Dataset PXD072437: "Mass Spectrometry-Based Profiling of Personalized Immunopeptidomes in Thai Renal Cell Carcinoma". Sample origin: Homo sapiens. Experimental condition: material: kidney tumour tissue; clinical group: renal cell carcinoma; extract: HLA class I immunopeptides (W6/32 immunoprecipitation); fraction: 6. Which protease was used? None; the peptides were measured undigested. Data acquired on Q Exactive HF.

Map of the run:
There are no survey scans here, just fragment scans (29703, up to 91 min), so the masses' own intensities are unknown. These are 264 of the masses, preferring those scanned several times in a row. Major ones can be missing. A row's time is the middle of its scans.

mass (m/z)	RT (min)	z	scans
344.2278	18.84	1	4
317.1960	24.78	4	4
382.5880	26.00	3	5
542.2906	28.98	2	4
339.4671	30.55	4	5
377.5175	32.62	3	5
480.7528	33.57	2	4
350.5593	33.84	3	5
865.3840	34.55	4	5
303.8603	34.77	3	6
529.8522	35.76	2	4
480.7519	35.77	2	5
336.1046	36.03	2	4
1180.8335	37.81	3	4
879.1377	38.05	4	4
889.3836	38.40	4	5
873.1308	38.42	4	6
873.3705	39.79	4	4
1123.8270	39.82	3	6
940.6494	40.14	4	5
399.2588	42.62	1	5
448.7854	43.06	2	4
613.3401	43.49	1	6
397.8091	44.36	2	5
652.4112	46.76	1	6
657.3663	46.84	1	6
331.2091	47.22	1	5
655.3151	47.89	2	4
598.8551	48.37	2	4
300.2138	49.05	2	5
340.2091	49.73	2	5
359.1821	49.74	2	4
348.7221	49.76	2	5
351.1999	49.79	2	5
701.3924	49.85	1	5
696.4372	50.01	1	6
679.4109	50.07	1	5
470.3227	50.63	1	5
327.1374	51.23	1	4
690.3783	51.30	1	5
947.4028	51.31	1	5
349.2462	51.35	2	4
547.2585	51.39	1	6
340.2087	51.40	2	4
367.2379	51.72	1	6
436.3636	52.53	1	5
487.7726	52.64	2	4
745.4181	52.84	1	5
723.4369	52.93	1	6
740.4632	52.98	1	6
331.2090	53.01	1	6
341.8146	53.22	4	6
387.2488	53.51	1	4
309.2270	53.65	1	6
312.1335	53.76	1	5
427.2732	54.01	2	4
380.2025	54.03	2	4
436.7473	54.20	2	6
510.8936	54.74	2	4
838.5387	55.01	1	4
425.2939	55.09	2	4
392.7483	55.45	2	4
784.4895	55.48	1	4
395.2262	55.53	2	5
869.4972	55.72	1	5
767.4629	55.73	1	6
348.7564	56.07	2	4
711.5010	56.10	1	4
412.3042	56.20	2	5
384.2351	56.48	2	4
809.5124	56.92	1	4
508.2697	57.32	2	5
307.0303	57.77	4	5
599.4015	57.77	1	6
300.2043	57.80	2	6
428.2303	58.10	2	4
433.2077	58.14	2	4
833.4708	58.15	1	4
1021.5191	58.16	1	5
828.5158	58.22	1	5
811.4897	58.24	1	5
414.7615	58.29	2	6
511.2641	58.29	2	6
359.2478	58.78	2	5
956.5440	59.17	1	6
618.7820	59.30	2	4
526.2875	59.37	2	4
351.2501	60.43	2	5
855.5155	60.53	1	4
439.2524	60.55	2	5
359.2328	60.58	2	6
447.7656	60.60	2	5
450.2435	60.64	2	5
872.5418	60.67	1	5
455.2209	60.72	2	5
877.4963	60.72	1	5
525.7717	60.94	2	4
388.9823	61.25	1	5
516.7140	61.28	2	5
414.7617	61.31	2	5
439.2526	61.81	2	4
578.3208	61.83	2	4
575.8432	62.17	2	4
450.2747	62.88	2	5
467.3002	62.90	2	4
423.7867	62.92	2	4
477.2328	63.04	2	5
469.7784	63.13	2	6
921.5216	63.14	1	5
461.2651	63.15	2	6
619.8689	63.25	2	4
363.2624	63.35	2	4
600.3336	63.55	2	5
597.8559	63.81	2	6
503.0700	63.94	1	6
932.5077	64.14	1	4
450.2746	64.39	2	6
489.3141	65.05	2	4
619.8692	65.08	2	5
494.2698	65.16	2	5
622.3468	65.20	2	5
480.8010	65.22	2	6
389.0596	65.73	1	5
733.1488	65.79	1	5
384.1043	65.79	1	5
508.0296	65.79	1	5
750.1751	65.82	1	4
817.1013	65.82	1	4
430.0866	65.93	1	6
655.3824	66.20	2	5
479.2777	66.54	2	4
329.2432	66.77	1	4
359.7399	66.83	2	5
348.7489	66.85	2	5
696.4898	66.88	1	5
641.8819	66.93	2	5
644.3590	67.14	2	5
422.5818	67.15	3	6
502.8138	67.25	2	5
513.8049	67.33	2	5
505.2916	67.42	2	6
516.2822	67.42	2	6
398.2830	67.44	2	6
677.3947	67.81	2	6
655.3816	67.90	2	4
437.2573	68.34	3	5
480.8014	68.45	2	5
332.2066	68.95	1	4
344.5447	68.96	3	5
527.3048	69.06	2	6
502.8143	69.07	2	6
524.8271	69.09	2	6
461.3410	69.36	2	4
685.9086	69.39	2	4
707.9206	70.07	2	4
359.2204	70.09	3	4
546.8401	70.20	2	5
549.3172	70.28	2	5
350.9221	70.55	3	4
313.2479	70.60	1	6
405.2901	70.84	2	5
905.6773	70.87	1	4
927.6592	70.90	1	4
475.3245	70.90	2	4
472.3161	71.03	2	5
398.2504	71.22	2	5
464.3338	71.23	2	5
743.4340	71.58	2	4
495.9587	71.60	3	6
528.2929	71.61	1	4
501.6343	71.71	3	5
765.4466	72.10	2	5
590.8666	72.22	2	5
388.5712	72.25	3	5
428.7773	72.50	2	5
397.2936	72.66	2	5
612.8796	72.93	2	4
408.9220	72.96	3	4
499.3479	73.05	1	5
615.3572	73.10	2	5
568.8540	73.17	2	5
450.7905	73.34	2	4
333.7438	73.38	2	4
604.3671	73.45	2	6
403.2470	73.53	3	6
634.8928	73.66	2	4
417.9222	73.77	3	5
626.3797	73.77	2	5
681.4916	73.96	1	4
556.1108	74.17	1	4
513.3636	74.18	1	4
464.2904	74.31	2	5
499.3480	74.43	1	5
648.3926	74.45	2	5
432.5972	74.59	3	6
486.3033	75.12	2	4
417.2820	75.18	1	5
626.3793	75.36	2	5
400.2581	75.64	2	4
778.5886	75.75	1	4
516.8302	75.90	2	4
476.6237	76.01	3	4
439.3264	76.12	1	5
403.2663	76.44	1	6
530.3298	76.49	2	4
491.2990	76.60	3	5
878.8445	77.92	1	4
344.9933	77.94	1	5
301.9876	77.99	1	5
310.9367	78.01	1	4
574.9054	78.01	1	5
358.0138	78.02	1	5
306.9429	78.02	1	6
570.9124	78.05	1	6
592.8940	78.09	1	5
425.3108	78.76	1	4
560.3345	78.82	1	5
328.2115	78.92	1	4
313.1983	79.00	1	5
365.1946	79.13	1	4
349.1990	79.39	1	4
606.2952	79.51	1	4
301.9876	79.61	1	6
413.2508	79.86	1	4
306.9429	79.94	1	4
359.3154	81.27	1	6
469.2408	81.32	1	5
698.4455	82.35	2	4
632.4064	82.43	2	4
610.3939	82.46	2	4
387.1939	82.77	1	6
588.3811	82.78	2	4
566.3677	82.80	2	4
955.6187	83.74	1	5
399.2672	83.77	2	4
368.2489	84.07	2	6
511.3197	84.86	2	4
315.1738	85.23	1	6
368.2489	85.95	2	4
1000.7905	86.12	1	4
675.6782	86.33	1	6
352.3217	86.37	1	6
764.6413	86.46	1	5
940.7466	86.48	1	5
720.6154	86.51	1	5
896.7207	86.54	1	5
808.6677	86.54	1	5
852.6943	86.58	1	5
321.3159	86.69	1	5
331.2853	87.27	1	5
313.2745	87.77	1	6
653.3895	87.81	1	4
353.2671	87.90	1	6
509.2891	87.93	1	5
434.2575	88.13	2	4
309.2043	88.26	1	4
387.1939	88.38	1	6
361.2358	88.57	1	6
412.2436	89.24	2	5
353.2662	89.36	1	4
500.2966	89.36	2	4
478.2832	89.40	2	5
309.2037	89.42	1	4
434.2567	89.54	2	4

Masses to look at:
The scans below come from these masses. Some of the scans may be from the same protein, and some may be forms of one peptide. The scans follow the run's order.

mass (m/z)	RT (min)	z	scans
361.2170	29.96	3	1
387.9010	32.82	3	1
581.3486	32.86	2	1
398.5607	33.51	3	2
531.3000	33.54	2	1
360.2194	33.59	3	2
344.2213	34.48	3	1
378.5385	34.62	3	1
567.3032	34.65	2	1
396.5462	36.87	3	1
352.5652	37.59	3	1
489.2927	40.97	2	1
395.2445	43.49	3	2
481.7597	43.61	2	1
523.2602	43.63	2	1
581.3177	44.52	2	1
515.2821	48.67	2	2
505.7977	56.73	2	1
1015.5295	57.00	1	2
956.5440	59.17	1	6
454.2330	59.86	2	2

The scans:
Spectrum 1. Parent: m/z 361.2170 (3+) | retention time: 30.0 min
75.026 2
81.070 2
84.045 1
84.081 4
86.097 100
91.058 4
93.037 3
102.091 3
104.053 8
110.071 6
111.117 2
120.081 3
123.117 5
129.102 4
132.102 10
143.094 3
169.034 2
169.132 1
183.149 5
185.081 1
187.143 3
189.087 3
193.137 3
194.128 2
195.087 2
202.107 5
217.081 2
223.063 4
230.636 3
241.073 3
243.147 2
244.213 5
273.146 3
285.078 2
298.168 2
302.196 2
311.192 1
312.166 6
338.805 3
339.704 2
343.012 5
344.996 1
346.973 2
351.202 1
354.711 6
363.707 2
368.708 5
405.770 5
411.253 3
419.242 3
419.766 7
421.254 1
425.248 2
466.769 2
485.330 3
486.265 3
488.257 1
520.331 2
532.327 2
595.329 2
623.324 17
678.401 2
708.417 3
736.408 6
Best hit: SEIRHLLTL
Probability: 0.98
Peak assignments:
75.026 2 unassigned
81.070 2 unassigned
84.045 1 imm(E-H2O)
84.081 4 unassigned
86.097 100 imm(L/I)
91.058 4 unassigned
93.037 3 unassigned
102.091 3 unassigned
104.053 8 unassigned
110.071 6 imm(H)
111.117 2 unassigned
120.081 3 unassigned
123.117 5 unassigned
129.102 4 unassigned
132.102 10 y1
143.094 3 unassigned
169.034 2 unassigned
169.132 1 unassigned
183.149 5 unassigned
185.081 1 unassigned
187.143 3 unassigned
189.087 3 a2
193.137 3 unassigned
194.128 2 unassigned
195.087 2 unassigned
202.107 5 unassigned
217.081 2 b2
223.063 4 unassigned
230.636 3 unassigned
241.073 3 unassigned
243.147 2 unassigned
244.213 5 unassigned
273.146 3 unassigned
285.078 2 unassigned
298.168 2 unassigned
302.196 2 unassigned
311.192 1 unassigned
312.166 6 b5^2
338.805 3 unassigned
339.704 2 unassigned
343.012 5 unassigned
344.996 1 unassigned
346.973 2 unassigned
351.202 1 unassigned
354.711 6 unassigned
363.707 2 unassigned
368.708 5 b6^2
405.770 5 unassigned
411.253 3 unassigned
419.242 3 unassigned
419.766 7 unassigned
421.254 1 unassigned
425.248 2 b7^2
466.769 2 b8-H2O^2
485.330 3 unassigned
486.265 3 b4
488.257 1 unassigned
520.331 2 internal IRHL
532.327 2 unassigned
595.329 2 a5
623.324 17 b5
678.401 2 unassigned
708.417 3 a6
736.408 6 b6

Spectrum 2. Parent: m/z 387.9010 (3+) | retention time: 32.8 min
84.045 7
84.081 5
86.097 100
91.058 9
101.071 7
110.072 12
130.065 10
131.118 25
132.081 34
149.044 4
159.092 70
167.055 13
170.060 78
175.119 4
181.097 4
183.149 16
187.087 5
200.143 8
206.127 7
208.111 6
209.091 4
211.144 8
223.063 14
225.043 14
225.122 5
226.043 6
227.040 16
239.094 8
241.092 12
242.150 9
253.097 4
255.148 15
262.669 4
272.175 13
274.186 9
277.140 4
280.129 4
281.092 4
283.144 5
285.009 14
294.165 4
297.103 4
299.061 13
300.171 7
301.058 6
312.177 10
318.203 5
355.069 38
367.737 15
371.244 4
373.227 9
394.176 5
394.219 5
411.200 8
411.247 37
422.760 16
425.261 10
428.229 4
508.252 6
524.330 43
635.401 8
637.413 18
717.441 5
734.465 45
Best hit: WLQPLLHRV
Probability: 0.99
Peak assignments:
84.045 7 imm(Q-NH3)
84.081 5 unassigned
86.097 100 imm(L/I)
91.058 9 unassigned
101.071 7 imm(Q)
110.072 12 imm(H)
130.065 10 unassigned
131.118 25 unassigned
132.081 34 unassigned
149.044 4 unassigned
159.092 70 imm(W)
167.055 13 unassigned
170.060 78 unassigned
175.119 4 unassigned
181.097 4 unassigned
183.149 16 internal PL-CO
187.087 5 unassigned
200.143 8 unassigned
206.127 7 y3^2
208.111 6 unassigned
209.091 4 unassigned
211.144 8 internal PL
223.063 14 unassigned
225.043 14 unassigned
225.122 5 unassigned
226.043 6 unassigned
227.040 16 unassigned
239.094 8 unassigned
241.092 12 unassigned
242.150 9 internal LQ
253.097 4 unassigned
255.148 15 unassigned
262.669 4 y4^2
272.175 13 a2
274.186 9 y2
277.140 4 unassigned
280.129 4 unassigned
281.092 4 unassigned
283.144 5 unassigned
285.009 14 unassigned
294.165 4 internal HR
297.103 4 unassigned
299.061 13 unassigned
300.171 7 b2
301.058 6 unassigned
312.177 10 unassigned
318.203 5 unassigned
355.069 38 unassigned
367.737 15 y6^2
371.244 4 unassigned
373.227 9 unassigned
394.176 5 unassigned
394.219 5 y3-NH3
411.200 8 b3-NH3
411.247 37 y3
422.760 16 unassigned
425.261 10 unassigned
428.229 4 b3
508.252 6 b4-NH3
524.330 43 y4
635.401 8 unassigned
637.413 18 y5
717.441 5 y6-NH3
734.465 45 y6

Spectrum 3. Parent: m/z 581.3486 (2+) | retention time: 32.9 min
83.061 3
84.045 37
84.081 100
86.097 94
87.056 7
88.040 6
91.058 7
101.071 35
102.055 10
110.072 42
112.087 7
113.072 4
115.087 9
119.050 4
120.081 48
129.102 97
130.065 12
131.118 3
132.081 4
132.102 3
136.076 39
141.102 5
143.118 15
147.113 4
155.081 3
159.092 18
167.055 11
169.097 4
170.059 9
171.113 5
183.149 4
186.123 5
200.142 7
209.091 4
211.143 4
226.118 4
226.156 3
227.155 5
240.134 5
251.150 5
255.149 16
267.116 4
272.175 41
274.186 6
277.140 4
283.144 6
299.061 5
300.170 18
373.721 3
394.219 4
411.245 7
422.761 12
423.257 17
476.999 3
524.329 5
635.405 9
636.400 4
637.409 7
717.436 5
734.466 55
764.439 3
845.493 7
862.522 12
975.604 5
Same neutral mass as scan 2, at another charge and at about the same time. The peaks in common include scan 2's b2, y2, y3, y4, y5 and y6.
Best hit: WLQPLLHRV
Probability: 0.99
Peak assignments:
83.061 3 unassigned
84.045 37 imm(Q-NH3)
84.081 100 unassigned
86.097 94 imm(L/I)
87.056 7 unassigned
88.040 6 unassigned
91.058 7 unassigned
101.071 35 imm(Q)
102.055 10 unassigned
110.072 42 imm(H)
112.087 7 imm(R-NH3)
113.072 4 unassigned
115.087 9 unassigned
119.050 4 unassigned
120.081 48 unassigned
129.102 97 unassigned
130.065 12 unassigned
131.118 3 unassigned
132.081 4 unassigned
132.102 3 unassigned
136.076 39 unassigned
141.102 5 unassigned
143.118 15 unassigned
147.113 4 unassigned
155.081 3 unassigned
159.092 18 imm(W)
167.055 11 unassigned
169.097 4 unassigned
170.059 9 unassigned
171.113 5 unassigned
183.149 4 unassigned
186.123 5 unassigned
200.142 7 unassigned
209.091 4 unassigned
211.143 4 unassigned
226.118 4 unassigned
226.156 3 unassigned
227.155 5 unassigned
240.134 5 unassigned
251.150 5 unassigned
255.149 16 unassigned
267.116 4 unassigned
272.175 41 a2
274.186 6 y2
277.140 4 unassigned
283.144 6 unassigned
299.061 5 unassigned
300.170 18 b2
373.721 3 unassigned
394.219 4 y3-NH3
411.245 7 y3
422.761 12 unassigned
423.257 17 unassigned
476.999 3 unassigned
524.329 5 y4
635.405 9 unassigned
636.400 4 unassigned
637.409 7 y5
717.436 5 y6-NH3
734.466 55 y6
764.439 3 unassigned
845.493 7 y7-NH3
862.522 12 y7
975.604 5 y8

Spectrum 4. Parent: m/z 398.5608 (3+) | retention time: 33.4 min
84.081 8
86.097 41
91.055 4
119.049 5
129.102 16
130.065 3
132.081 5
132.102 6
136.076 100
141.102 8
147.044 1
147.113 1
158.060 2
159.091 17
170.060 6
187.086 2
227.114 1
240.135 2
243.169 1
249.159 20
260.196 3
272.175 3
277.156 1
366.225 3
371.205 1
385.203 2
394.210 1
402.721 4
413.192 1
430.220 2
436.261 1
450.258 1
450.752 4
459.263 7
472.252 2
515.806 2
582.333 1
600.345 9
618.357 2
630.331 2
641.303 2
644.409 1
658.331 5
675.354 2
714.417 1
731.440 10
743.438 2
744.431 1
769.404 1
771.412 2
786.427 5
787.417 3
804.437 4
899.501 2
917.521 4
Best hit: YLWSRVEKL
Probability: 0.99
Peak assignments:
84.081 8 imm(K-NH3)
86.097 41 imm(L/I)
91.055 4 unassigned
119.049 5 unassigned
129.102 16 unassigned
130.065 3 unassigned
132.081 5 unassigned
132.102 6 y1
136.076 100 imm(Y)
141.102 8 unassigned
147.044 1 unassigned
147.113 1 unassigned
158.060 2 unassigned
159.091 17 imm(W)
170.060 6 unassigned
187.086 2 unassigned
227.114 1 unassigned
240.135 2 unassigned
243.169 1 y2-NH3
249.159 20 a2
260.196 3 y2
272.175 3 unassigned
277.156 1 b2
366.225 3 y6^2
371.205 1 unassigned
385.203 2 unassigned
394.210 1 unassigned
402.721 4 unassigned
413.192 1 unassigned
430.220 2 internal WSR
436.261 1 unassigned
450.258 1 y7-H2O^2
450.752 4 y7-NH3^2
459.263 7 y7^2
472.252 2 internal SRVE
515.806 2 y8^2
582.333 1 unassigned
600.345 9 unassigned
618.357 2 unassigned
630.331 2 unassigned
641.303 2 unassigned
644.409 1 y5
658.331 5 unassigned
675.354 2 unassigned
714.417 1 y6-NH3
731.440 10 y6
743.438 2 unassigned
744.431 1 unassigned
769.404 1 unassigned
771.412 2 unassigned
786.427 5 unassigned
787.417 3 b6-H2O
804.437 4 unassigned
899.501 2 y7-H2O
917.521 4 y7

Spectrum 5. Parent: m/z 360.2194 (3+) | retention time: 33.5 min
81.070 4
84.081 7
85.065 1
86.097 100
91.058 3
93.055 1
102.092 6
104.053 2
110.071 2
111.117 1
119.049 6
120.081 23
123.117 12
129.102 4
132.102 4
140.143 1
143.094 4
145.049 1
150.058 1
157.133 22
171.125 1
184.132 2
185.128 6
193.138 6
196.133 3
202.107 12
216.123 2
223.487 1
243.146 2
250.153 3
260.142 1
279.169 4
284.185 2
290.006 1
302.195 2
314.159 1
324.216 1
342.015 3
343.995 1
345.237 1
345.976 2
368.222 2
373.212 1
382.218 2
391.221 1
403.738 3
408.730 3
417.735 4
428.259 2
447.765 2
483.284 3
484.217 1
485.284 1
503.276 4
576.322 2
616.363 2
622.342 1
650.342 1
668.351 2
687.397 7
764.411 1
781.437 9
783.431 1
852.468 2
Best hit: IAISRMKFL
Probability: 0.98
Peak assignments:
81.070 4 unassigned
84.081 7 imm(K-NH3)
85.065 1 unassigned
86.097 100 imm(L/I)
91.058 3 unassigned
93.055 1 unassigned
102.092 6 unassigned
104.053 2 imm(M)
110.071 2 unassigned
111.117 1 unassigned
119.049 6 unassigned
120.081 23 imm(F)
123.117 12 unassigned
129.102 4 unassigned
132.102 4 y1
140.143 1 unassigned
143.094 4 unassigned
145.049 1 unassigned
150.058 1 unassigned
157.133 22 a2
171.125 1 unassigned
184.132 2 unassigned
185.128 6 b2
193.138 6 unassigned
196.133 3 unassigned
202.107 12 unassigned
216.123 2 unassigned
223.487 1 unassigned
243.146 2 unassigned
250.153 3 unassigned
260.142 1 internal MK
279.169 4 y2
284.185 2 unassigned
290.006 1 unassigned
302.195 2 unassigned
314.159 1 unassigned
324.216 1 unassigned
342.015 3 unassigned
343.995 1 unassigned
345.237 1 unassigned
345.976 2 unassigned
368.222 2 unassigned
373.212 1 unassigned
382.218 2 y6-H2O^2
391.221 1 y6^2
403.738 3 unassigned
408.730 3 unassigned
417.735 4 unassigned
428.259 2 internal AISR
447.765 2 y7^2
483.284 3 y8^2
484.217 1 unassigned
485.284 1 unassigned
503.276 4 internal SRMK
576.322 2 unassigned
616.363 2 unassigned
622.342 1 unassigned
650.342 1 unassigned
668.351 2 unassigned
687.397 7 unassigned
764.411 1 y6-NH3
781.437 9 y6
783.431 1 unassigned
852.468 2 unassigned

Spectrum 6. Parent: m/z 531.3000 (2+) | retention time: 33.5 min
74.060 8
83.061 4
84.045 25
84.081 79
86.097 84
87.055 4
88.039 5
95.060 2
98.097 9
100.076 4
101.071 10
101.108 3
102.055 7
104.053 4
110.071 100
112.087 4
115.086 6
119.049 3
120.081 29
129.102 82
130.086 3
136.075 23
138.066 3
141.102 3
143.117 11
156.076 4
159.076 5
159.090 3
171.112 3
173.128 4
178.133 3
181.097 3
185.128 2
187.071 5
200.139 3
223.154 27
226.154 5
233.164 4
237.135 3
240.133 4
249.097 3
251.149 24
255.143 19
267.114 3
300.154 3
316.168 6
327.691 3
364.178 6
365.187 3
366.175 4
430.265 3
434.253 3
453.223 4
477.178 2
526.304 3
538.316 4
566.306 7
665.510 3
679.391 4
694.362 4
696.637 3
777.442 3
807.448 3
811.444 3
Best hit: HLMALLQHV
Probability: 0.98
Peak assignments:
74.060 8 unassigned
83.061 4 unassigned
84.045 25 imm(Q-NH3)
84.081 79 unassigned
86.097 84 imm(L/I)
87.055 4 unassigned
88.039 5 unassigned
95.060 2 unassigned
98.097 9 unassigned
100.076 4 y1-H2O
101.071 10 imm(Q)
101.108 3 unassigned
102.055 7 unassigned
104.053 4 imm(M)
110.071 100 imm(H)
112.087 4 unassigned
115.086 6 unassigned
119.049 3 unassigned
120.081 29 unassigned
129.102 82 unassigned
130.086 3 unassigned
136.075 23 unassigned
138.066 3 unassigned
141.102 3 unassigned
143.117 11 unassigned
156.076 4 unassigned
159.076 5 unassigned
159.090 3 unassigned
171.112 3 unassigned
173.128 4 unassigned
178.133 3 unassigned
181.097 3 unassigned
185.128 2 internal AL
187.071 5 unassigned
200.139 3 unassigned
223.154 27 a2
226.154 5 unassigned
233.164 4 unassigned
237.135 3 y2-H2O
240.133 4 y4-NH3^2
249.097 3 unassigned
251.149 24 b2
255.143 19 y2
267.114 3 unassigned
300.154 3 unassigned
316.168 6 internal LMA
327.691 3 unassigned
364.178 6 b3-H2O
365.187 3 unassigned
366.175 4 y3-NH3
430.265 3 unassigned
434.253 3 unassigned
453.223 4 b4
477.178 2 unassigned
526.304 3 unassigned
538.316 4 a5
566.306 7 b5
665.510 3 unassigned
679.391 4 b6
694.362 4 unassigned
696.637 3 unassigned
777.442 3 unassigned
807.448 3 b7
811.444 3 y7

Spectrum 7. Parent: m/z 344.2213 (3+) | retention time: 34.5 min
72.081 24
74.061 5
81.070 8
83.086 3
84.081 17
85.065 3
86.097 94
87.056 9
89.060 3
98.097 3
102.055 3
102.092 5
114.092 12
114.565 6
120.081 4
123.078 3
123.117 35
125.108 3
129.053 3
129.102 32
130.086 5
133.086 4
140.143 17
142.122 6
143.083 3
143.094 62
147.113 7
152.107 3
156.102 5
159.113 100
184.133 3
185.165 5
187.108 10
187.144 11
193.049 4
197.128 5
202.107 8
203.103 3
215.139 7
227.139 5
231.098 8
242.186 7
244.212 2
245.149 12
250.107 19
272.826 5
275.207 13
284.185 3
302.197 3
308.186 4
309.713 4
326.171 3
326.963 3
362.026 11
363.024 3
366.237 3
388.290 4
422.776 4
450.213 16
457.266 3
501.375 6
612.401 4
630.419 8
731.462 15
Best hit: SVLTELLKK
Probability: 0.99
Peak assignments:
72.081 24 imm(V)
74.061 5 y1^2
81.070 8 unassigned
83.086 3 unassigned
84.081 17 imm(K-NH3)
85.065 3 unassigned
86.097 94 imm(L/I)
87.056 9 unassigned
89.060 3 unassigned
98.097 3 unassigned
102.055 3 imm(E)
102.092 5 unassigned
114.092 12 unassigned
114.565 6 unassigned
120.081 4 unassigned
123.078 3 unassigned
123.117 35 unassigned
125.108 3 unassigned
129.053 3 unassigned
129.102 32 y1-H2O
130.086 5 y1-NH3
133.086 4 unassigned
140.143 17 unassigned
142.122 6 unassigned
143.083 3 unassigned
143.094 62 unassigned
147.113 7 y1
152.107 3 unassigned
156.102 5 unassigned
159.113 100 a2
184.133 3 unassigned
185.165 5 unassigned
187.108 10 b2
187.144 11 internal LT-CO
193.049 4 unassigned
197.128 5 internal LT-H2O
202.107 8 unassigned
203.103 3 internal TE-CO
215.139 7 internal LT
227.139 5 unassigned
231.098 8 internal TE
242.186 7 internal LK
244.212 2 unassigned
245.149 12 unassigned
250.107 19 unassigned
272.826 5 unassigned
275.207 13 y2
284.185 3 unassigned
302.197 3 unassigned
308.186 4 unassigned
309.713 4 unassigned
326.171 3 unassigned
326.963 3 unassigned
362.026 11 unassigned
363.024 3 unassigned
366.237 3 y6^2
388.290 4 y3
422.776 4 y7^2
450.213 16 unassigned
457.266 3 internal LTEL
501.375 6 y4
612.401 4 y5-H2O
630.419 8 y5
731.462 15 y6

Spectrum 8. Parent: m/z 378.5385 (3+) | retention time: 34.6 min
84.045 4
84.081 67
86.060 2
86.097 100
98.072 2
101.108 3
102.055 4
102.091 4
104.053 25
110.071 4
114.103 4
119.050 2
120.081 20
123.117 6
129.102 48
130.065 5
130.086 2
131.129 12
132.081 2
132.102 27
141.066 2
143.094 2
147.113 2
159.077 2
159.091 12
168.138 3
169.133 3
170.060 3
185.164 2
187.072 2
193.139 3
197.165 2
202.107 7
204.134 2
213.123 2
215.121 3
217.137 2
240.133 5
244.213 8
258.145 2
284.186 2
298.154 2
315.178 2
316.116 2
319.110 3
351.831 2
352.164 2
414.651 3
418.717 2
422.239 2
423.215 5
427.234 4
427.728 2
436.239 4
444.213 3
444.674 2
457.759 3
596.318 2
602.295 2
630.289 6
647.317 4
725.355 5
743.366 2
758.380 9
Best hit: KEGEWKIML
Probability: 0.99
Peak assignments:
84.045 4 imm(E-H2O)
84.081 67 imm(K-NH3)
86.060 2 unassigned
86.097 100 imm(L/I)
98.072 2 unassigned
101.108 3 a1
102.055 4 imm(E)
102.091 4 unassigned
104.053 25 imm(M)
110.071 4 unassigned
114.103 4 unassigned
119.050 2 unassigned
120.081 20 unassigned
123.117 6 unassigned
129.102 48 unassigned
130.065 5 unassigned
130.086 2 unassigned
131.129 12 unassigned
132.081 2 unassigned
132.102 27 y1
141.066 2 unassigned
143.094 2 unassigned
147.113 2 unassigned
159.077 2 internal EG-CO
159.091 12 imm(W)
168.138 3 unassigned
169.133 3 unassigned
170.060 3 unassigned
185.164 2 unassigned
187.072 2 internal EG
193.139 3 unassigned
197.165 2 unassigned
202.107 7 unassigned
204.134 2 unassigned
213.123 2 unassigned
215.121 3 unassigned
217.137 2 unassigned
240.133 5 b2-H2O
244.213 8 unassigned
258.145 2 b2
284.186 2 unassigned
298.154 2 unassigned
315.178 2 unassigned
316.116 2 internal EGE
319.110 3 unassigned
351.831 2 unassigned
352.164 2 unassigned
414.651 3 unassigned
418.717 2 unassigned
422.239 2 unassigned
423.215 5 unassigned
427.234 4 b7-H2O^2
427.728 2 b7-NH3^2
436.239 4 b7^2
444.213 3 b4
444.674 2 unassigned
457.759 3 unassigned
596.318 2 unassigned
602.295 2 a5
630.289 6 b5
647.317 4 unassigned
725.355 5 unassigned
743.366 2 unassigned
758.380 9 b6

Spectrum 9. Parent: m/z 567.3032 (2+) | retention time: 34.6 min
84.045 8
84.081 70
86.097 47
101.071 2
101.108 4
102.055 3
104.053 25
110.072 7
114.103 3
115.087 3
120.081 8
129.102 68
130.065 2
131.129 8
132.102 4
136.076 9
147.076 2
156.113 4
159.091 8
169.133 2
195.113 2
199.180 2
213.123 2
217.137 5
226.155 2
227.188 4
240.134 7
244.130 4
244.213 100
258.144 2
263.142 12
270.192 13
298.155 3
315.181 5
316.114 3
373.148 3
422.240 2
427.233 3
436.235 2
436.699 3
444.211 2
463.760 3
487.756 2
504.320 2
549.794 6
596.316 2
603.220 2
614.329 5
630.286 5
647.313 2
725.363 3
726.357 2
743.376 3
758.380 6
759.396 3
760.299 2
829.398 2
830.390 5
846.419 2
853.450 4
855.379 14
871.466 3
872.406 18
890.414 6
Same neutral mass as scan 8, at another charge and at about the same time. Recurring here: that scan's b2, b4, b5, b6, b7^2 and y1.
Best hit: KEGEWKIML
Probability: 0.98
Peak assignments:
84.045 8 imm(E-H2O)
84.081 70 imm(K-NH3)
86.097 47 imm(L/I)
101.071 2 unassigned
101.108 4 a1
102.055 3 imm(E)
104.053 25 imm(M)
110.072 7 unassigned
114.103 3 unassigned
115.087 3 unassigned
120.081 8 unassigned
129.102 68 unassigned
130.065 2 unassigned
131.129 8 unassigned
132.102 4 y1
136.076 9 unassigned
147.076 2 unassigned
156.113 4 unassigned
159.091 8 imm(W)
169.133 2 unassigned
195.113 2 unassigned
199.180 2 unassigned
213.123 2 unassigned
217.137 5 unassigned
226.155 2 unassigned
227.188 4 unassigned
240.134 7 b2-H2O
244.130 4 unassigned
244.213 100 unassigned
258.144 2 b2
263.142 12 y2
270.192 13 unassigned
298.155 3 unassigned
315.181 5 unassigned
316.114 3 internal EGE
373.148 3 internal GEW
422.240 2 unassigned
427.233 3 b7-H2O^2
436.235 2 b7^2
436.699 3 unassigned
444.211 2 b4
463.760 3 unassigned
487.756 2 unassigned
504.320 2 y4
549.794 6 unassigned
596.316 2 unassigned
603.220 2 unassigned
614.329 5 unassigned
630.286 5 b5
647.313 2 unassigned
725.363 3 unassigned
726.357 2 unassigned
743.376 3 unassigned
758.380 6 b6
759.396 3 unassigned
760.299 2 unassigned
829.398 2 unassigned
830.390 5 unassigned
846.419 2 unassigned
853.450 4 b7-H2O
855.379 14 unassigned
871.466 3 b7
872.406 18 unassigned
890.414 6 unassigned

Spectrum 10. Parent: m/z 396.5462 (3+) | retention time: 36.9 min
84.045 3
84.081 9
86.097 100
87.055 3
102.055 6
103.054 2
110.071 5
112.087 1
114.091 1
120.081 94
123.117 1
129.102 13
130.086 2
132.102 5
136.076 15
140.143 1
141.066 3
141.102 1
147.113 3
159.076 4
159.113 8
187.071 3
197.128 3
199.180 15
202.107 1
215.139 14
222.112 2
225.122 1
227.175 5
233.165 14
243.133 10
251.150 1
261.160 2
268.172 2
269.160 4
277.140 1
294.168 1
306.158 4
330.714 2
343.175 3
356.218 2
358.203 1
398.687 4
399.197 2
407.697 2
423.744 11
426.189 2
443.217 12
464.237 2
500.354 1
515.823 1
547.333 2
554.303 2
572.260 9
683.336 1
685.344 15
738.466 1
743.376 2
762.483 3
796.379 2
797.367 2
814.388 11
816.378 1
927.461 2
Best hit: FLLELEHRM
Probability: 0.99
Peak assignments:
84.045 3 imm(E-H2O)
84.081 9 unassigned
86.097 100 imm(L/I)
87.055 3 unassigned
102.055 6 imm(E)
103.054 2 unassigned
110.071 5 imm(H)
112.087 1 imm(R-NH3)
114.091 1 unassigned
120.081 94 imm(F)
123.117 1 unassigned
129.102 13 unassigned
130.086 2 unassigned
132.102 5 unassigned
136.076 15 unassigned
140.143 1 unassigned
141.066 3 unassigned
141.102 1 unassigned
147.113 3 unassigned
159.076 4 unassigned
159.113 8 unassigned
187.071 3 unassigned
197.128 3 unassigned
199.180 15 internal LL-CO
202.107 1 unassigned
215.139 14 internal LE-CO
222.112 2 y3^2
225.122 1 internal LE-H2O
227.175 5 internal LL
233.165 14 a2
243.133 10 internal LE
251.150 1 unassigned
261.160 2 b2
268.172 2 unassigned
269.160 4 unassigned
277.140 1 unassigned
294.168 1 internal HR
306.158 4 y2
330.714 2 unassigned
343.175 3 y5^2
356.218 2 internal LLE
358.203 1 unassigned
398.687 4 y6-H2O^2
399.197 2 unassigned
407.697 2 y6^2
423.744 11 unassigned
426.189 2 y3-NH3
443.217 12 y3
464.237 2 y7^2
500.354 1 unassigned
515.823 1 unassigned
547.333 2 unassigned
554.303 2 unassigned
572.260 9 y4
683.336 1 unassigned
685.344 15 y5
738.466 1 unassigned
743.376 2 unassigned
762.483 3 unassigned
796.379 2 y6-H2O
797.367 2 y6-NH3
814.388 11 y6
816.378 1 unassigned
927.461 2 y7

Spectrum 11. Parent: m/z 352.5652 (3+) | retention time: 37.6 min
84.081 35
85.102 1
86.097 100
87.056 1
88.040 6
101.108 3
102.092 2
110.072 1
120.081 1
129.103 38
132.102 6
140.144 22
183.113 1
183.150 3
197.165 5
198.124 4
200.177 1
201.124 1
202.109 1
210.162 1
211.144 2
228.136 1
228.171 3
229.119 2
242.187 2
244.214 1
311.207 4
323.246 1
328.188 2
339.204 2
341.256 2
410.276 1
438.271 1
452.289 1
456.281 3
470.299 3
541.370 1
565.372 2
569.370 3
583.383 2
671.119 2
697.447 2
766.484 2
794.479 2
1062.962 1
Best hit: KVLDLKINL
Probability: 0.99
Peak assignments:
84.081 35 imm(K-NH3)
85.102 1 unassigned
86.097 100 imm(L/I)
87.056 1 imm(N)
88.040 6 imm(D)
101.108 3 a1
102.092 2 unassigned
110.072 1 unassigned
120.081 1 unassigned
129.103 38 unassigned
132.102 6 y1
140.144 22 unassigned
183.113 1 unassigned
183.150 3 unassigned
197.165 5 unassigned
198.124 4 unassigned
200.177 1 a2
201.124 1 unassigned
202.109 1 unassigned
210.162 1 b2-H2O
211.144 2 b2-NH3
228.136 1 y2-H2O
228.171 3 b2
229.119 2 y2-NH3
242.187 2 internal LK
244.214 1 unassigned
311.207 4 unassigned
323.246 1 b3-H2O
328.188 2 internal VLD
339.204 2 unassigned
341.256 2 b3
410.276 1 unassigned
438.271 1 b4-H2O
452.289 1 unassigned
456.281 3 b4
470.299 3 y4-NH3
541.370 1 a5
565.372 2 unassigned
569.370 3 b5
583.383 2 y5-NH3
671.119 2 unassigned
697.447 2 unassigned
766.484 2 unassigned
794.479 2 unassigned
1062.962 1 unassigned

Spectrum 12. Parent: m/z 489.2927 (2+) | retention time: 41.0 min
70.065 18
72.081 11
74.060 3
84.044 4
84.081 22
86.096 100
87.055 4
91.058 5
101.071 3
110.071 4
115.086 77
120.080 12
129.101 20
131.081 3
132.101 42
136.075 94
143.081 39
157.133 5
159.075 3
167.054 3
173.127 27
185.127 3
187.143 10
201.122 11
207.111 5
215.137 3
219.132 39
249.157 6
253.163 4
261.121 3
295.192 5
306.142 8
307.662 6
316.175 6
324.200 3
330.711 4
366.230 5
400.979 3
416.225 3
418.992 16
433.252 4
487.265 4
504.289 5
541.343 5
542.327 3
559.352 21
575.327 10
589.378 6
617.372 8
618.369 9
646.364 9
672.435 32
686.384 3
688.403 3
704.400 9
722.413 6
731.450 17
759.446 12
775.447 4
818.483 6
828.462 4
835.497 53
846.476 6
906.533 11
Best hit: AAYLRALSL
Probability: 0.99
Peak assignments:
70.065 18 unassigned
72.081 11 unassigned
74.060 3 unassigned
84.044 4 unassigned
84.081 22 unassigned
86.096 100 imm(L/I)
87.055 4 unassigned
91.058 5 unassigned
101.071 3 unassigned
110.071 4 unassigned
115.086 77 a2
120.080 12 unassigned
129.101 20 unassigned
131.081 3 unassigned
132.101 42 y1
136.075 94 imm(Y)
143.081 39 b2
157.133 5 internal AL-CO
159.075 3 unassigned
167.054 3 unassigned
173.127 27 unassigned
185.127 3 internal AL
187.143 10 unassigned
201.122 11 y2-H2O
207.111 5 unassigned
215.137 3 unassigned
219.132 39 y2
249.157 6 unassigned
253.163 4 unassigned
261.121 3 unassigned
295.192 5 unassigned
306.142 8 b3
307.662 6 unassigned
316.175 6 unassigned
324.200 3 unassigned
330.711 4 unassigned
366.230 5 unassigned
400.979 3 unassigned
416.225 3 unassigned
418.992 16 unassigned
433.252 4 internal YLR
487.265 4 unassigned
504.289 5 internal AYLR
541.343 5 y5-H2O
542.327 3 y5-NH3
559.352 21 y5
575.327 10 b5
589.378 6 unassigned
617.372 8 unassigned
618.369 9 a6
646.364 9 b6
672.435 32 y6
686.384 3 unassigned
688.403 3 unassigned
704.400 9 unassigned
722.413 6 unassigned
731.450 17 a7
759.446 12 b7
775.447 4 unassigned
818.483 6 a8
828.462 4 b8-H2O
835.497 53 y7
846.476 6 b8
906.533 11 y8

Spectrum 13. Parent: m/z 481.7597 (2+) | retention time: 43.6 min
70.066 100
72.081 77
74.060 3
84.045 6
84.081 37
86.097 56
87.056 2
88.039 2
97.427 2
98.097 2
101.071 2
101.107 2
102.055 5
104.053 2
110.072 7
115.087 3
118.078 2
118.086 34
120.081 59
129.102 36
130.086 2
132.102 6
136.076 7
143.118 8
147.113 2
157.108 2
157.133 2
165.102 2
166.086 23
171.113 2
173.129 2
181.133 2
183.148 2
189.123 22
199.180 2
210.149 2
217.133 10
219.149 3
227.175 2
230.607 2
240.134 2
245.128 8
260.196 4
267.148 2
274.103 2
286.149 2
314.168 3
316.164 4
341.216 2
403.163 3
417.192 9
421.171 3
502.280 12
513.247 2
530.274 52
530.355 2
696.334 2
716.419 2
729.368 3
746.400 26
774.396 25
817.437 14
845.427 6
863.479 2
Best hit: REMIPFAV
Probability: 0.99
Peak assignments:
70.066 100 imm(P)
72.081 77 imm(V)
74.060 3 unassigned
84.045 6 imm(E-H2O)
84.081 37 unassigned
86.097 56 imm(L/I)
87.056 2 unassigned
88.039 2 unassigned
97.427 2 unassigned
98.097 2 unassigned
101.071 2 unassigned
101.107 2 unassigned
102.055 5 imm(E)
104.053 2 imm(M)
110.072 7 unassigned
115.087 3 unassigned
118.078 2 unassigned
118.086 34 y1
120.081 59 imm(F)
129.102 36 unassigned
130.086 2 unassigned
132.102 6 unassigned
136.076 7 unassigned
143.118 8 unassigned
147.113 2 unassigned
157.108 2 unassigned
157.133 2 unassigned
165.102 2 unassigned
166.086 23 unassigned
171.113 2 y2-H2O
173.129 2 unassigned
181.133 2 unassigned
183.148 2 unassigned
189.123 22 y2
199.180 2 unassigned
210.149 2 unassigned
217.133 10 internal PF-CO
219.149 3 unassigned
227.175 2 unassigned
230.607 2 unassigned
240.134 2 unassigned
245.128 8 internal PF
260.196 4 unassigned
267.148 2 unassigned
274.103 2 unassigned
286.149 2 b2
314.168 3 b5^2
316.164 4 internal PFA
341.216 2 unassigned
403.163 3 unassigned
417.192 9 b3
421.171 3 unassigned
502.280 12 a4
513.247 2 b4-NH3
530.274 52 b4
530.355 2 unassigned
696.334 2 unassigned
716.419 2 unassigned
729.368 3 unassigned
746.400 26 a6
774.396 25 b6
817.437 14 a7
845.427 6 b7
863.479 2 unassigned

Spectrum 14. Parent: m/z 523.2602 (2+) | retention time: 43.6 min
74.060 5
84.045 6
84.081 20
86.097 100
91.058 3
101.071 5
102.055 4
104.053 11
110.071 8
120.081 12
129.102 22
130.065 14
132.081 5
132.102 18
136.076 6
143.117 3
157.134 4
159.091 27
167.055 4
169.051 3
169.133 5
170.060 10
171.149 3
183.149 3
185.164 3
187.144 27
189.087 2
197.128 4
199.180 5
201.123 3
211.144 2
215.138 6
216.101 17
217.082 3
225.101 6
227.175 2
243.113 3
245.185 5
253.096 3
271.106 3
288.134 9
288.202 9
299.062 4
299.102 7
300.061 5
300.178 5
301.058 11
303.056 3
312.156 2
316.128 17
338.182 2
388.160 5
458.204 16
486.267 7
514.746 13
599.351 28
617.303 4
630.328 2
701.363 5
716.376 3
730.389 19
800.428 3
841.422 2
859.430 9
Best hit: WEMPVDRL
Probability: 0.99
Peak assignments:
74.060 5 unassigned
84.045 6 imm(E-H2O)
84.081 20 unassigned
86.097 100 imm(L/I)
91.058 3 unassigned
101.071 5 unassigned
102.055 4 imm(E)
104.053 11 imm(M)
110.071 8 unassigned
120.081 12 unassigned
129.102 22 unassigned
130.065 14 unassigned
132.081 5 unassigned
132.102 18 y1
136.076 6 unassigned
143.117 3 unassigned
157.134 4 unassigned
159.091 27 imm(W)
167.055 4 unassigned
169.051 3 unassigned
169.133 5 internal PV-CO
170.060 10 unassigned
171.149 3 unassigned
183.149 3 unassigned
185.164 3 unassigned
187.144 27 unassigned
189.087 2 unassigned
197.128 4 internal PV
199.180 5 unassigned
201.123 3 unassigned
211.144 2 unassigned
215.138 6 unassigned
216.101 17 unassigned
217.082 3 unassigned
225.101 6 unassigned
227.175 2 unassigned
243.113 3 unassigned
245.185 5 unassigned
253.096 3 unassigned
271.106 3 unassigned
288.134 9 a2
288.202 9 y2
299.062 4 unassigned
299.102 7 unassigned
300.061 5 unassigned
300.178 5 y5^2
301.058 11 unassigned
303.056 3 unassigned
312.156 2 internal PVD
316.128 17 b2
338.182 2 unassigned
388.160 5 unassigned
458.204 16 unassigned
486.267 7 unassigned
514.746 13 precursor-NH3^2
599.351 28 y5
617.303 4 unassigned
630.328 2 unassigned
701.363 5 unassigned
716.376 3 unassigned
730.389 19 y6
800.428 3 unassigned
841.422 2 y7-H2O
859.430 9 y7

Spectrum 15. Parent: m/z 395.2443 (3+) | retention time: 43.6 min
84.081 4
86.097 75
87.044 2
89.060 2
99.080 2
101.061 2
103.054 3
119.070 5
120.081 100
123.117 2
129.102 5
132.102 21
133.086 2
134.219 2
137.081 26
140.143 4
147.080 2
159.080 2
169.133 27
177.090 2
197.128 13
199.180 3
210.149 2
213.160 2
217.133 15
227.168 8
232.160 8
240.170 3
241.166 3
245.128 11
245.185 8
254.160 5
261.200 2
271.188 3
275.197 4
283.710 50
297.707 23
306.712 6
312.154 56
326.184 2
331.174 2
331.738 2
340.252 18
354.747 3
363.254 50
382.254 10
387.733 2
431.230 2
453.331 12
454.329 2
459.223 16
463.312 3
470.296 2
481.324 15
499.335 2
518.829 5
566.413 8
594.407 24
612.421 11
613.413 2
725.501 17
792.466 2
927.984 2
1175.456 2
Best hit: FPVDPRKVLI
Probability: 0.98
Peak assignments:
84.081 4 imm(K-NH3)
86.097 75 imm(L/I)
87.044 2 unassigned
89.060 2 unassigned
99.080 2 unassigned
101.061 2 unassigned
103.054 3 unassigned
119.070 5 unassigned
120.081 100 imm(F)
123.117 2 unassigned
129.102 5 unassigned
132.102 21 y1
133.086 2 unassigned
134.219 2 unassigned
137.081 26 unassigned
140.143 4 unassigned
147.080 2 unassigned
159.080 2 unassigned
169.133 27 internal PV-CO
177.090 2 unassigned
197.128 13 internal PV
199.180 3 unassigned
210.149 2 unassigned
213.160 2 internal VL
217.133 15 a2
227.168 8 unassigned
232.160 8 unassigned
240.170 3 unassigned
241.166 3 unassigned
245.128 11 b2
245.185 8 y2
254.160 5 internal PR
261.200 2 unassigned
271.188 3 unassigned
275.197 4 unassigned
283.710 50 unassigned
297.707 23 unassigned
306.712 6 unassigned
312.154 56 internal PVD
326.184 2 b3-H2O
331.174 2 unassigned
331.738 2 unassigned
340.252 18 unassigned
354.747 3 unassigned
363.254 50 y6^2
382.254 10 internal PRK
387.733 2 unassigned
431.230 2 a4
453.331 12 unassigned
454.329 2 unassigned
459.223 16 b4
463.312 3 unassigned
470.296 2 unassigned
481.324 15 internal PRKV
499.335 2 unassigned
518.829 5 y9^2
566.413 8 unassigned
594.407 24 internal PRKVL
612.421 11 unassigned
613.413 2 unassigned
725.501 17 y6
792.466 2 unassigned
927.984 2 unassigned
1175.456 2 unassigned

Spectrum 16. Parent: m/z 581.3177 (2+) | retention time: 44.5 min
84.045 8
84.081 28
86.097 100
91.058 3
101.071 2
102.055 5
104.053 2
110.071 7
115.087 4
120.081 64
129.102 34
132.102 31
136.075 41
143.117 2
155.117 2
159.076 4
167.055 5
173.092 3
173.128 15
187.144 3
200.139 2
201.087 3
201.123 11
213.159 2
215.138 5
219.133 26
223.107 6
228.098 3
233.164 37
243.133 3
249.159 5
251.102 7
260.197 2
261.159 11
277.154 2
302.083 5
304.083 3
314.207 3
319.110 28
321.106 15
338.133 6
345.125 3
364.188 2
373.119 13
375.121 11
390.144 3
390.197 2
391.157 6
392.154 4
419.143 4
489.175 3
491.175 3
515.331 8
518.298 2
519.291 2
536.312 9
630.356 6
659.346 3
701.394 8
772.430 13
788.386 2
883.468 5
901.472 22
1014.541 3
Best hit: FLEAADNLRL
Probability: 0.99
Peak assignments:
84.045 8 imm(E-H2O)
84.081 28 unassigned
86.097 100 imm(L/I)
91.058 3 unassigned
101.071 2 unassigned
102.055 5 imm(E)
104.053 2 unassigned
110.071 7 unassigned
115.087 4 unassigned
120.081 64 imm(F)
129.102 34 unassigned
132.102 31 y1
136.075 41 unassigned
143.117 2 unassigned
155.117 2 unassigned
159.076 4 unassigned
167.055 5 unassigned
173.092 3 internal EA-CO
173.128 15 unassigned
187.144 3 unassigned
200.139 2 unassigned
201.087 3 internal EA
201.123 11 unassigned
213.159 2 unassigned
215.138 5 internal LE-CO
219.133 26 unassigned
223.107 6 unassigned
228.098 3 unassigned
233.164 37 a2
243.133 3 internal LE
249.159 5 unassigned
251.102 7 unassigned
260.197 2 unassigned
261.159 11 b2
277.154 2 unassigned
302.083 5 unassigned
304.083 3 unassigned
314.207 3 unassigned
319.110 28 unassigned
321.106 15 unassigned
338.133 6 unassigned
345.125 3 unassigned
364.188 2 unassigned
373.119 13 unassigned
375.121 11 unassigned
390.144 3 unassigned
390.197 2 b3
391.157 6 unassigned
392.154 4 unassigned
419.143 4 unassigned
489.175 3 unassigned
491.175 3 unassigned
515.331 8 y4
518.298 2 unassigned
519.291 2 unassigned
536.312 9 unassigned
630.356 6 y5
659.346 3 unassigned
701.394 8 y6
772.430 13 y7
788.386 2 unassigned
883.468 5 y8-H2O
901.472 22 y8
1014.541 3 unassigned

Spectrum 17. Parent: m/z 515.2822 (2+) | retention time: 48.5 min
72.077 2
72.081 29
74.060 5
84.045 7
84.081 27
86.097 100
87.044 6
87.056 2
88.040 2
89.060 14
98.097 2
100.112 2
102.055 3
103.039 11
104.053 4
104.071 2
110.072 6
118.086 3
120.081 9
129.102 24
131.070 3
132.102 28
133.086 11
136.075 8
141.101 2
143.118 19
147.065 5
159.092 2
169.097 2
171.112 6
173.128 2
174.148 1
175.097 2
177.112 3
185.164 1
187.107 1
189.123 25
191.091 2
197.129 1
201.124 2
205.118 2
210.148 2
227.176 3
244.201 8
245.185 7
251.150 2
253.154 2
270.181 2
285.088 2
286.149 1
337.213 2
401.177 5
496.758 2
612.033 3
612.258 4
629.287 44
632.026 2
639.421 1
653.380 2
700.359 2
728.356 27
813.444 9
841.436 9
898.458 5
Best hit: REDLDVLGL
Probability: 0.99
Peak assignments:
72.077 2 unassigned
72.081 29 imm(V)
74.060 5 unassigned
84.045 7 imm(E-H2O)
84.081 27 unassigned
86.097 100 imm(L/I)
87.044 6 unassigned
87.056 2 unassigned
88.040 2 imm(D)
89.060 14 unassigned
98.097 2 unassigned
100.112 2 unassigned
102.055 3 imm(E)
103.039 11 unassigned
104.053 4 unassigned
104.071 2 unassigned
110.072 6 unassigned
118.086 3 unassigned
120.081 9 unassigned
129.102 24 unassigned
131.070 3 unassigned
132.102 28 y1
133.086 11 unassigned
136.075 8 unassigned
141.101 2 unassigned
143.118 19 unassigned
147.065 5 unassigned
159.092 2 unassigned
169.097 2 unassigned
171.112 6 y2-H2O
173.128 2 unassigned
174.148 1 unassigned
175.097 2 unassigned
177.112 3 unassigned
185.164 1 unassigned
187.107 1 unassigned
189.123 25 y2
191.091 2 unassigned
197.129 1 unassigned
201.124 2 unassigned
205.118 2 unassigned
210.148 2 unassigned
227.176 3 unassigned
244.201 8 unassigned
245.185 7 unassigned
251.150 2 unassigned
253.154 2 unassigned
270.181 2 internal VLG
285.088 2 unassigned
286.149 1 b2
337.213 2 unassigned
401.177 5 b3
496.758 2 unassigned
612.033 3 unassigned
612.258 4 b5-NH3
629.287 44 b5
632.026 2 unassigned
639.421 1 unassigned
653.380 2 unassigned
700.359 2 a6
728.356 27 b6
813.444 9 a7
841.436 9 b7
898.458 5 b8

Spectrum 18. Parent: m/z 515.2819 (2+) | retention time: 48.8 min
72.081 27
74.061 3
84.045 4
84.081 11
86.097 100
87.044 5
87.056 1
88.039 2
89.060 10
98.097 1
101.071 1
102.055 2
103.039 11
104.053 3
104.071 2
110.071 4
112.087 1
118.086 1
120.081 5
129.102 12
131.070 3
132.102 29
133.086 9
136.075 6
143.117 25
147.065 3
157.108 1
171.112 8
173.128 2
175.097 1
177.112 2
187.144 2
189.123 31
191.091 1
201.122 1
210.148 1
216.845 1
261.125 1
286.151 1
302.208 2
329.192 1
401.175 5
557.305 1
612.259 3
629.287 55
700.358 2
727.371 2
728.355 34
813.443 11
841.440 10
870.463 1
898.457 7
Same precursor as scan 17 and at about the same time. Shared peaks include that scan's b2, b3, b5, b6, b7, b8, y1 and y2.
Best hit: REDLDVLGL
Probability: 0.99
Peak assignments:
72.081 27 imm(V)
74.061 3 unassigned
84.045 4 imm(E-H2O)
84.081 11 unassigned
86.097 100 imm(L/I)
87.044 5 unassigned
87.056 1 unassigned
88.039 2 imm(D)
89.060 10 unassigned
98.097 1 unassigned
101.071 1 unassigned
102.055 2 imm(E)
103.039 11 unassigned
104.053 3 unassigned
104.071 2 unassigned
110.071 4 unassigned
112.087 1 imm(R-NH3)
118.086 1 unassigned
120.081 5 unassigned
129.102 12 unassigned
131.070 3 unassigned
132.102 29 y1
133.086 9 unassigned
136.075 6 unassigned
143.117 25 unassigned
147.065 3 unassigned
157.108 1 unassigned
171.112 8 y2-H2O
173.128 2 unassigned
175.097 1 unassigned
177.112 2 unassigned
187.144 2 unassigned
189.123 31 y2
191.091 1 unassigned
201.122 1 unassigned
210.148 1 unassigned
216.845 1 unassigned
261.125 1 unassigned
286.151 1 b2
302.208 2 y3
329.192 1 unassigned
401.175 5 b3
557.305 1 unassigned
612.259 3 b5-NH3
629.287 55 b5
700.358 2 a6
727.371 2 unassigned
728.355 34 b6
813.443 11 a7
841.440 10 b7
870.463 1 a8
898.457 7 b8

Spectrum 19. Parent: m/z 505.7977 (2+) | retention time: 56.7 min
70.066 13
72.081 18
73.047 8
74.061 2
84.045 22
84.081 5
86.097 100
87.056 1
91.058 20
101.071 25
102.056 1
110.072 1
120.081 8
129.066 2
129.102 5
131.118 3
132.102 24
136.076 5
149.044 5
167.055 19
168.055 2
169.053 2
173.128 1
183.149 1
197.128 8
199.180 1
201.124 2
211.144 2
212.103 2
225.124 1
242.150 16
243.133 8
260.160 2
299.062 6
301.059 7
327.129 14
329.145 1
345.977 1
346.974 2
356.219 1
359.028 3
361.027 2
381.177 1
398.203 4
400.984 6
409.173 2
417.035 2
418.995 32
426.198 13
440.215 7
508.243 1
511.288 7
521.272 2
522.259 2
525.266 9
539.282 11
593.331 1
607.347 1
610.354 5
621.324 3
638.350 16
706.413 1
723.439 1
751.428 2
Best hit: LPNDVVLQI
Probability: 0.95
Peak assignments:
70.066 13 imm(P)
72.081 18 imm(V)
73.047 8 unassigned
74.061 2 unassigned
84.045 22 imm(Q-NH3)
84.081 5 unassigned
86.097 100 imm(L/I)
87.056 1 imm(N)
91.058 20 unassigned
101.071 25 imm(Q)
102.056 1 unassigned
110.072 1 unassigned
120.081 8 unassigned
129.066 2 unassigned
129.102 5 unassigned
131.118 3 unassigned
132.102 24 y1
136.076 5 unassigned
149.044 5 unassigned
167.055 19 unassigned
168.055 2 unassigned
169.053 2 unassigned
173.128 1 unassigned
183.149 1 a2
197.128 8 unassigned
199.180 1 unassigned
201.124 2 unassigned
211.144 2 b2
212.103 2 internal PN
225.124 1 unassigned
242.150 16 y2-H2O
243.133 8 y2-NH3
260.160 2 y2
299.062 6 unassigned
301.059 7 unassigned
327.129 14 internal PND
329.145 1 internal NDV
345.977 1 unassigned
346.974 2 unassigned
356.219 1 y3-NH3
359.028 3 unassigned
361.027 2 unassigned
381.177 1 unassigned
398.203 4 unassigned
400.984 6 unassigned
409.173 2 unassigned
417.035 2 unassigned
418.995 32 unassigned
426.198 13 internal PNDV
440.215 7 b4
508.243 1 unassigned
511.288 7 a5
521.272 2 b5-H2O
522.259 2 b5-NH3
525.266 9 internal PNDVV
539.282 11 b5
593.331 1 unassigned
607.347 1 unassigned
610.354 5 a6
621.324 3 b6-NH3
638.350 16 b6
706.413 1 unassigned
723.439 1 a7
751.428 2 b7

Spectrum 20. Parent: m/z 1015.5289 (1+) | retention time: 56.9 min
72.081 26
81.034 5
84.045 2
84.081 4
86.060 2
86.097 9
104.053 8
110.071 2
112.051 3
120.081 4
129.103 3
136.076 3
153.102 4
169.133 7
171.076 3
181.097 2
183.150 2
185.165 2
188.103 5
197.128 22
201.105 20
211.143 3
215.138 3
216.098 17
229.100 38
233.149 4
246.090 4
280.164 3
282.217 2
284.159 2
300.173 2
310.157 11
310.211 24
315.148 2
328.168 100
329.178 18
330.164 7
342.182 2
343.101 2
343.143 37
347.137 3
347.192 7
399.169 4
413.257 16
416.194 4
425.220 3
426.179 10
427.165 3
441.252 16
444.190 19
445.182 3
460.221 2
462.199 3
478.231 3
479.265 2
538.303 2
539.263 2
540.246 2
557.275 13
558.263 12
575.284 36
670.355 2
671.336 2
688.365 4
Best hit: MPVIPMNTI
Probability: 0.99
Peak assignments:
72.081 26 imm(V)
81.034 5 unassigned
84.045 2 unassigned
84.081 4 unassigned
86.060 2 unassigned
86.097 9 imm(L/I)
104.053 8 imm(M)
110.071 2 unassigned
112.051 3 unassigned
120.081 4 unassigned
129.103 3 unassigned
136.076 3 unassigned
153.102 4 unassigned
169.133 7 internal PV-CO
171.076 3 unassigned
181.097 2 unassigned
183.150 2 internal IP-CO
185.165 2 unassigned
188.103 5 internal NT-CO
197.128 22 internal PV
201.105 20 a2
211.143 3 internal IP
215.138 3 y2-H2O
216.098 17 internal NT
229.100 38 b2
233.149 4 y2
246.090 4 internal MN
280.164 3 unassigned
282.217 2 unassigned
284.159 2 unassigned
300.173 2 a3
310.157 11 unassigned
310.211 24 internal PVI
315.148 2 unassigned
328.168 100 b3
329.178 18 y3-H2O
330.164 7 unassigned
342.182 2 internal IPM
343.101 2 unassigned
343.143 37 internal PMN
347.137 3 internal MNT
347.192 7 y3
399.169 4 unassigned
413.257 16 a4
416.194 4 unassigned
425.220 3 unassigned
426.179 10 unassigned
427.165 3 unassigned
441.252 16 b4
444.190 19 internal PMNT
445.182 3 unassigned
460.221 2 y4-H2O
462.199 3 unassigned
478.231 3 y4
479.265 2 unassigned
538.303 2 b5
539.263 2 unassigned
540.246 2 unassigned
557.275 13 y5-H2O
558.263 12 y5-NH3
575.284 36 y5
670.355 2 y6-H2O
671.336 2 y6-NH3
688.365 4 y6

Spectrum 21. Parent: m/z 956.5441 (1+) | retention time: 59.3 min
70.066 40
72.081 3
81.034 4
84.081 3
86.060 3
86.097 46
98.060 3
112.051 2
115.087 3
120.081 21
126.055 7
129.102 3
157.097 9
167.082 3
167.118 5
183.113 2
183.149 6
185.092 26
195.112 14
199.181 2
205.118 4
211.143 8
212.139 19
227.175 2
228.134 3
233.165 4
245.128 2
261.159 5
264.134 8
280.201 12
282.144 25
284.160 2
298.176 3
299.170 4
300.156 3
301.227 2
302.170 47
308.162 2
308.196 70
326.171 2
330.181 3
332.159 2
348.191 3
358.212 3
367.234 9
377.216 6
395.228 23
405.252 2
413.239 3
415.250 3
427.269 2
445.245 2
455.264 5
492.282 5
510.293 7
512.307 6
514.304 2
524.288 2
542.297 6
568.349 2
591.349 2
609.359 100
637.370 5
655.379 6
Best hit: FLSPPLPSV
Probability: 0.99
Peak assignments:
70.066 40 imm(P)
72.081 3 imm(V)
81.034 4 unassigned
84.081 3 unassigned
86.060 3 unassigned
86.097 46 imm(L/I)
98.060 3 unassigned
112.051 2 unassigned
115.087 3 unassigned
120.081 21 imm(F)
126.055 7 unassigned
129.102 3 unassigned
157.097 9 internal SP-CO
167.082 3 internal SP-H2O
167.118 5 internal PP-CO
183.113 2 unassigned
183.149 6 internal PL-CO
185.092 26 internal SP
195.112 14 internal PP
199.181 2 unassigned
205.118 4 y2
211.143 8 internal PL
212.139 19 unassigned
227.175 2 unassigned
228.134 3 unassigned
233.165 4 a2
245.128 2 unassigned
261.159 5 b2
264.134 8 internal SPP-H2O
280.201 12 unassigned
282.144 25 internal SPP
284.160 2 y3-H2O
298.176 3 internal LSP
299.170 4 unassigned
300.156 3 unassigned
301.227 2 unassigned
302.170 47 y3
308.162 2 unassigned
308.196 70 internal PPL
326.171 2 unassigned
330.181 3 unassigned
332.159 2 unassigned
348.191 3 b3
358.212 3 unassigned
367.234 9 unassigned
377.216 6 unassigned
395.228 23 internal LSPP
405.252 2 internal PPLP
413.239 3 unassigned
415.250 3 y4
427.269 2 unassigned
445.245 2 b4
455.264 5 unassigned
492.282 5 internal PPLPS
510.293 7 unassigned
512.307 6 y5
514.304 2 a5
524.288 2 b5-H2O
542.297 6 b5
568.349 2 unassigned
591.349 2 y6-H2O
609.359 100 y6
637.370 5 b6-H2O
655.379 6 b6

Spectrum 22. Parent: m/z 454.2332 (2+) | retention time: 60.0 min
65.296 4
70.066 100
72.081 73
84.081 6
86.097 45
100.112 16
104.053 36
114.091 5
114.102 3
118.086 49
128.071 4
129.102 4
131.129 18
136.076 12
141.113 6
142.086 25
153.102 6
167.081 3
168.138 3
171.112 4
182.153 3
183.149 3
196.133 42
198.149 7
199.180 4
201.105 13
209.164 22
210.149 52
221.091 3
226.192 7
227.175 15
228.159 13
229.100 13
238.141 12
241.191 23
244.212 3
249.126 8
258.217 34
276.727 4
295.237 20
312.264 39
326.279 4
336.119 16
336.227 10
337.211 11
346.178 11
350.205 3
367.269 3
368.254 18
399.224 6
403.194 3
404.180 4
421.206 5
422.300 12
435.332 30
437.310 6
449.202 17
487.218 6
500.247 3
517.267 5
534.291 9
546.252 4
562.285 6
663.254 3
Best hit: LGYDLPMV
Probability: 0.98
Peak assignments:
65.296 4 unassigned
70.066 100 imm(P)
72.081 73 imm(V)
84.081 6 unassigned
86.097 45 imm(L/I)
100.112 16 unassigned
104.053 36 imm(M)
114.091 5 unassigned
114.102 3 unassigned
118.086 49 y1
128.071 4 unassigned
129.102 4 unassigned
131.129 18 unassigned
136.076 12 imm(Y)
141.113 6 unassigned
142.086 25 unassigned
153.102 6 b2-H2O
167.081 3 unassigned
168.138 3 unassigned
171.112 4 b2
182.153 3 unassigned
183.149 3 unassigned
196.133 42 unassigned
198.149 7 unassigned
199.180 4 unassigned
201.105 13 unassigned
209.164 22 unassigned
210.149 52 unassigned
221.091 3 unassigned
226.192 7 unassigned
227.175 15 unassigned
228.159 13 unassigned
229.100 13 unassigned
238.141 12 unassigned
241.191 23 unassigned
244.212 3 unassigned
249.126 8 y2
258.217 34 unassigned
276.727 4 unassigned
295.237 20 unassigned
312.264 39 unassigned
326.279 4 unassigned
336.119 16 internal GYD
336.227 10 unassigned
337.211 11 unassigned
346.178 11 y3
350.205 3 unassigned
367.269 3 unassigned
368.254 18 unassigned
399.224 6 unassigned
403.194 3 unassigned
404.180 4 unassigned
421.206 5 a4
422.300 12 unassigned
435.332 30 unassigned
437.310 6 unassigned
449.202 17 b4
487.218 6 unassigned
500.247 3 unassigned
517.267 5 unassigned
534.291 9 a5
546.252 4 unassigned
562.285 6 b5
663.254 3 unassigned

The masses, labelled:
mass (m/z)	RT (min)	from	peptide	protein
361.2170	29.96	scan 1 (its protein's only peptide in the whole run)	SEIRHLLTL	UTP3 (rests on one peptide)
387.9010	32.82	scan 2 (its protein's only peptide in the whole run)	WLQPLLHRV	GALNT14 (rests on one peptide)
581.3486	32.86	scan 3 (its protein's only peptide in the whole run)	WLQPLLHRV	GALNT14 (rests on one peptide)
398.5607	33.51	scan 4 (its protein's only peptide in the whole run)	YLWSRVEKL	LRRK2 (rests on one peptide)
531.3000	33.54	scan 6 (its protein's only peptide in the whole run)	HLMALLQHV	ARHGEF1 (rests on one peptide)
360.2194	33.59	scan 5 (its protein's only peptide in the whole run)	IAISRMKFL	AKAP9 (rests on one peptide)
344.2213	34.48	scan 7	SVLTELLKK	ZZEF1
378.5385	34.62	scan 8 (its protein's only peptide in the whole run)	KEGEWKIML	STXBP3 (rests on one peptide)
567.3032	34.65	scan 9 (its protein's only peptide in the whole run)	KEGEWKIML	STXBP3 (rests on one peptide)
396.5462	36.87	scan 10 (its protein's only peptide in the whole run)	FLLELEHRM	NGEF (rests on one peptide)
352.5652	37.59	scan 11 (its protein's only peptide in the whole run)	KVLDLKINL	VPS13A (rests on one peptide)
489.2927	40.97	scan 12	AAYLRALSL	OGT
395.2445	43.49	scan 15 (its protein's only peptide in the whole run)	FPVDPRKVLI	KCTD3 (rests on one peptide)
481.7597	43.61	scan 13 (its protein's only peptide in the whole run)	REMIPFAV	SEPTIN9 (rests on one peptide)
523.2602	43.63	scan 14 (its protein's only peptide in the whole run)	WEMPVDRL	ANKRD12 (rests on one peptide)
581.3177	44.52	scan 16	FLEAADNLRL	TRMT112
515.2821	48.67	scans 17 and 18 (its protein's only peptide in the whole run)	REDLDVLGL	ARRB2 (or a close relative) (rests on one peptide)
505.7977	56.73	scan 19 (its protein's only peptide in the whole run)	LPNDVVLQI	REPS1 (rests on one peptide)
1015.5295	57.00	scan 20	MPVIPMNTI	OGT
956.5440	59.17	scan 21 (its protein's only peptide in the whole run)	FLSPPLPSV	TMEM91 (rests on one peptide)
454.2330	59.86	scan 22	LGYDLPMV	SPTAN1

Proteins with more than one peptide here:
- Scans 12 and 20: 2 peptides of UDP-N-acetylglucosamine--peptide N-acetylglucosaminyltransferase 110 kDa subunit (OGT, O15294). These scans cover residues 246-254 and 774-782 of its 1046 residues.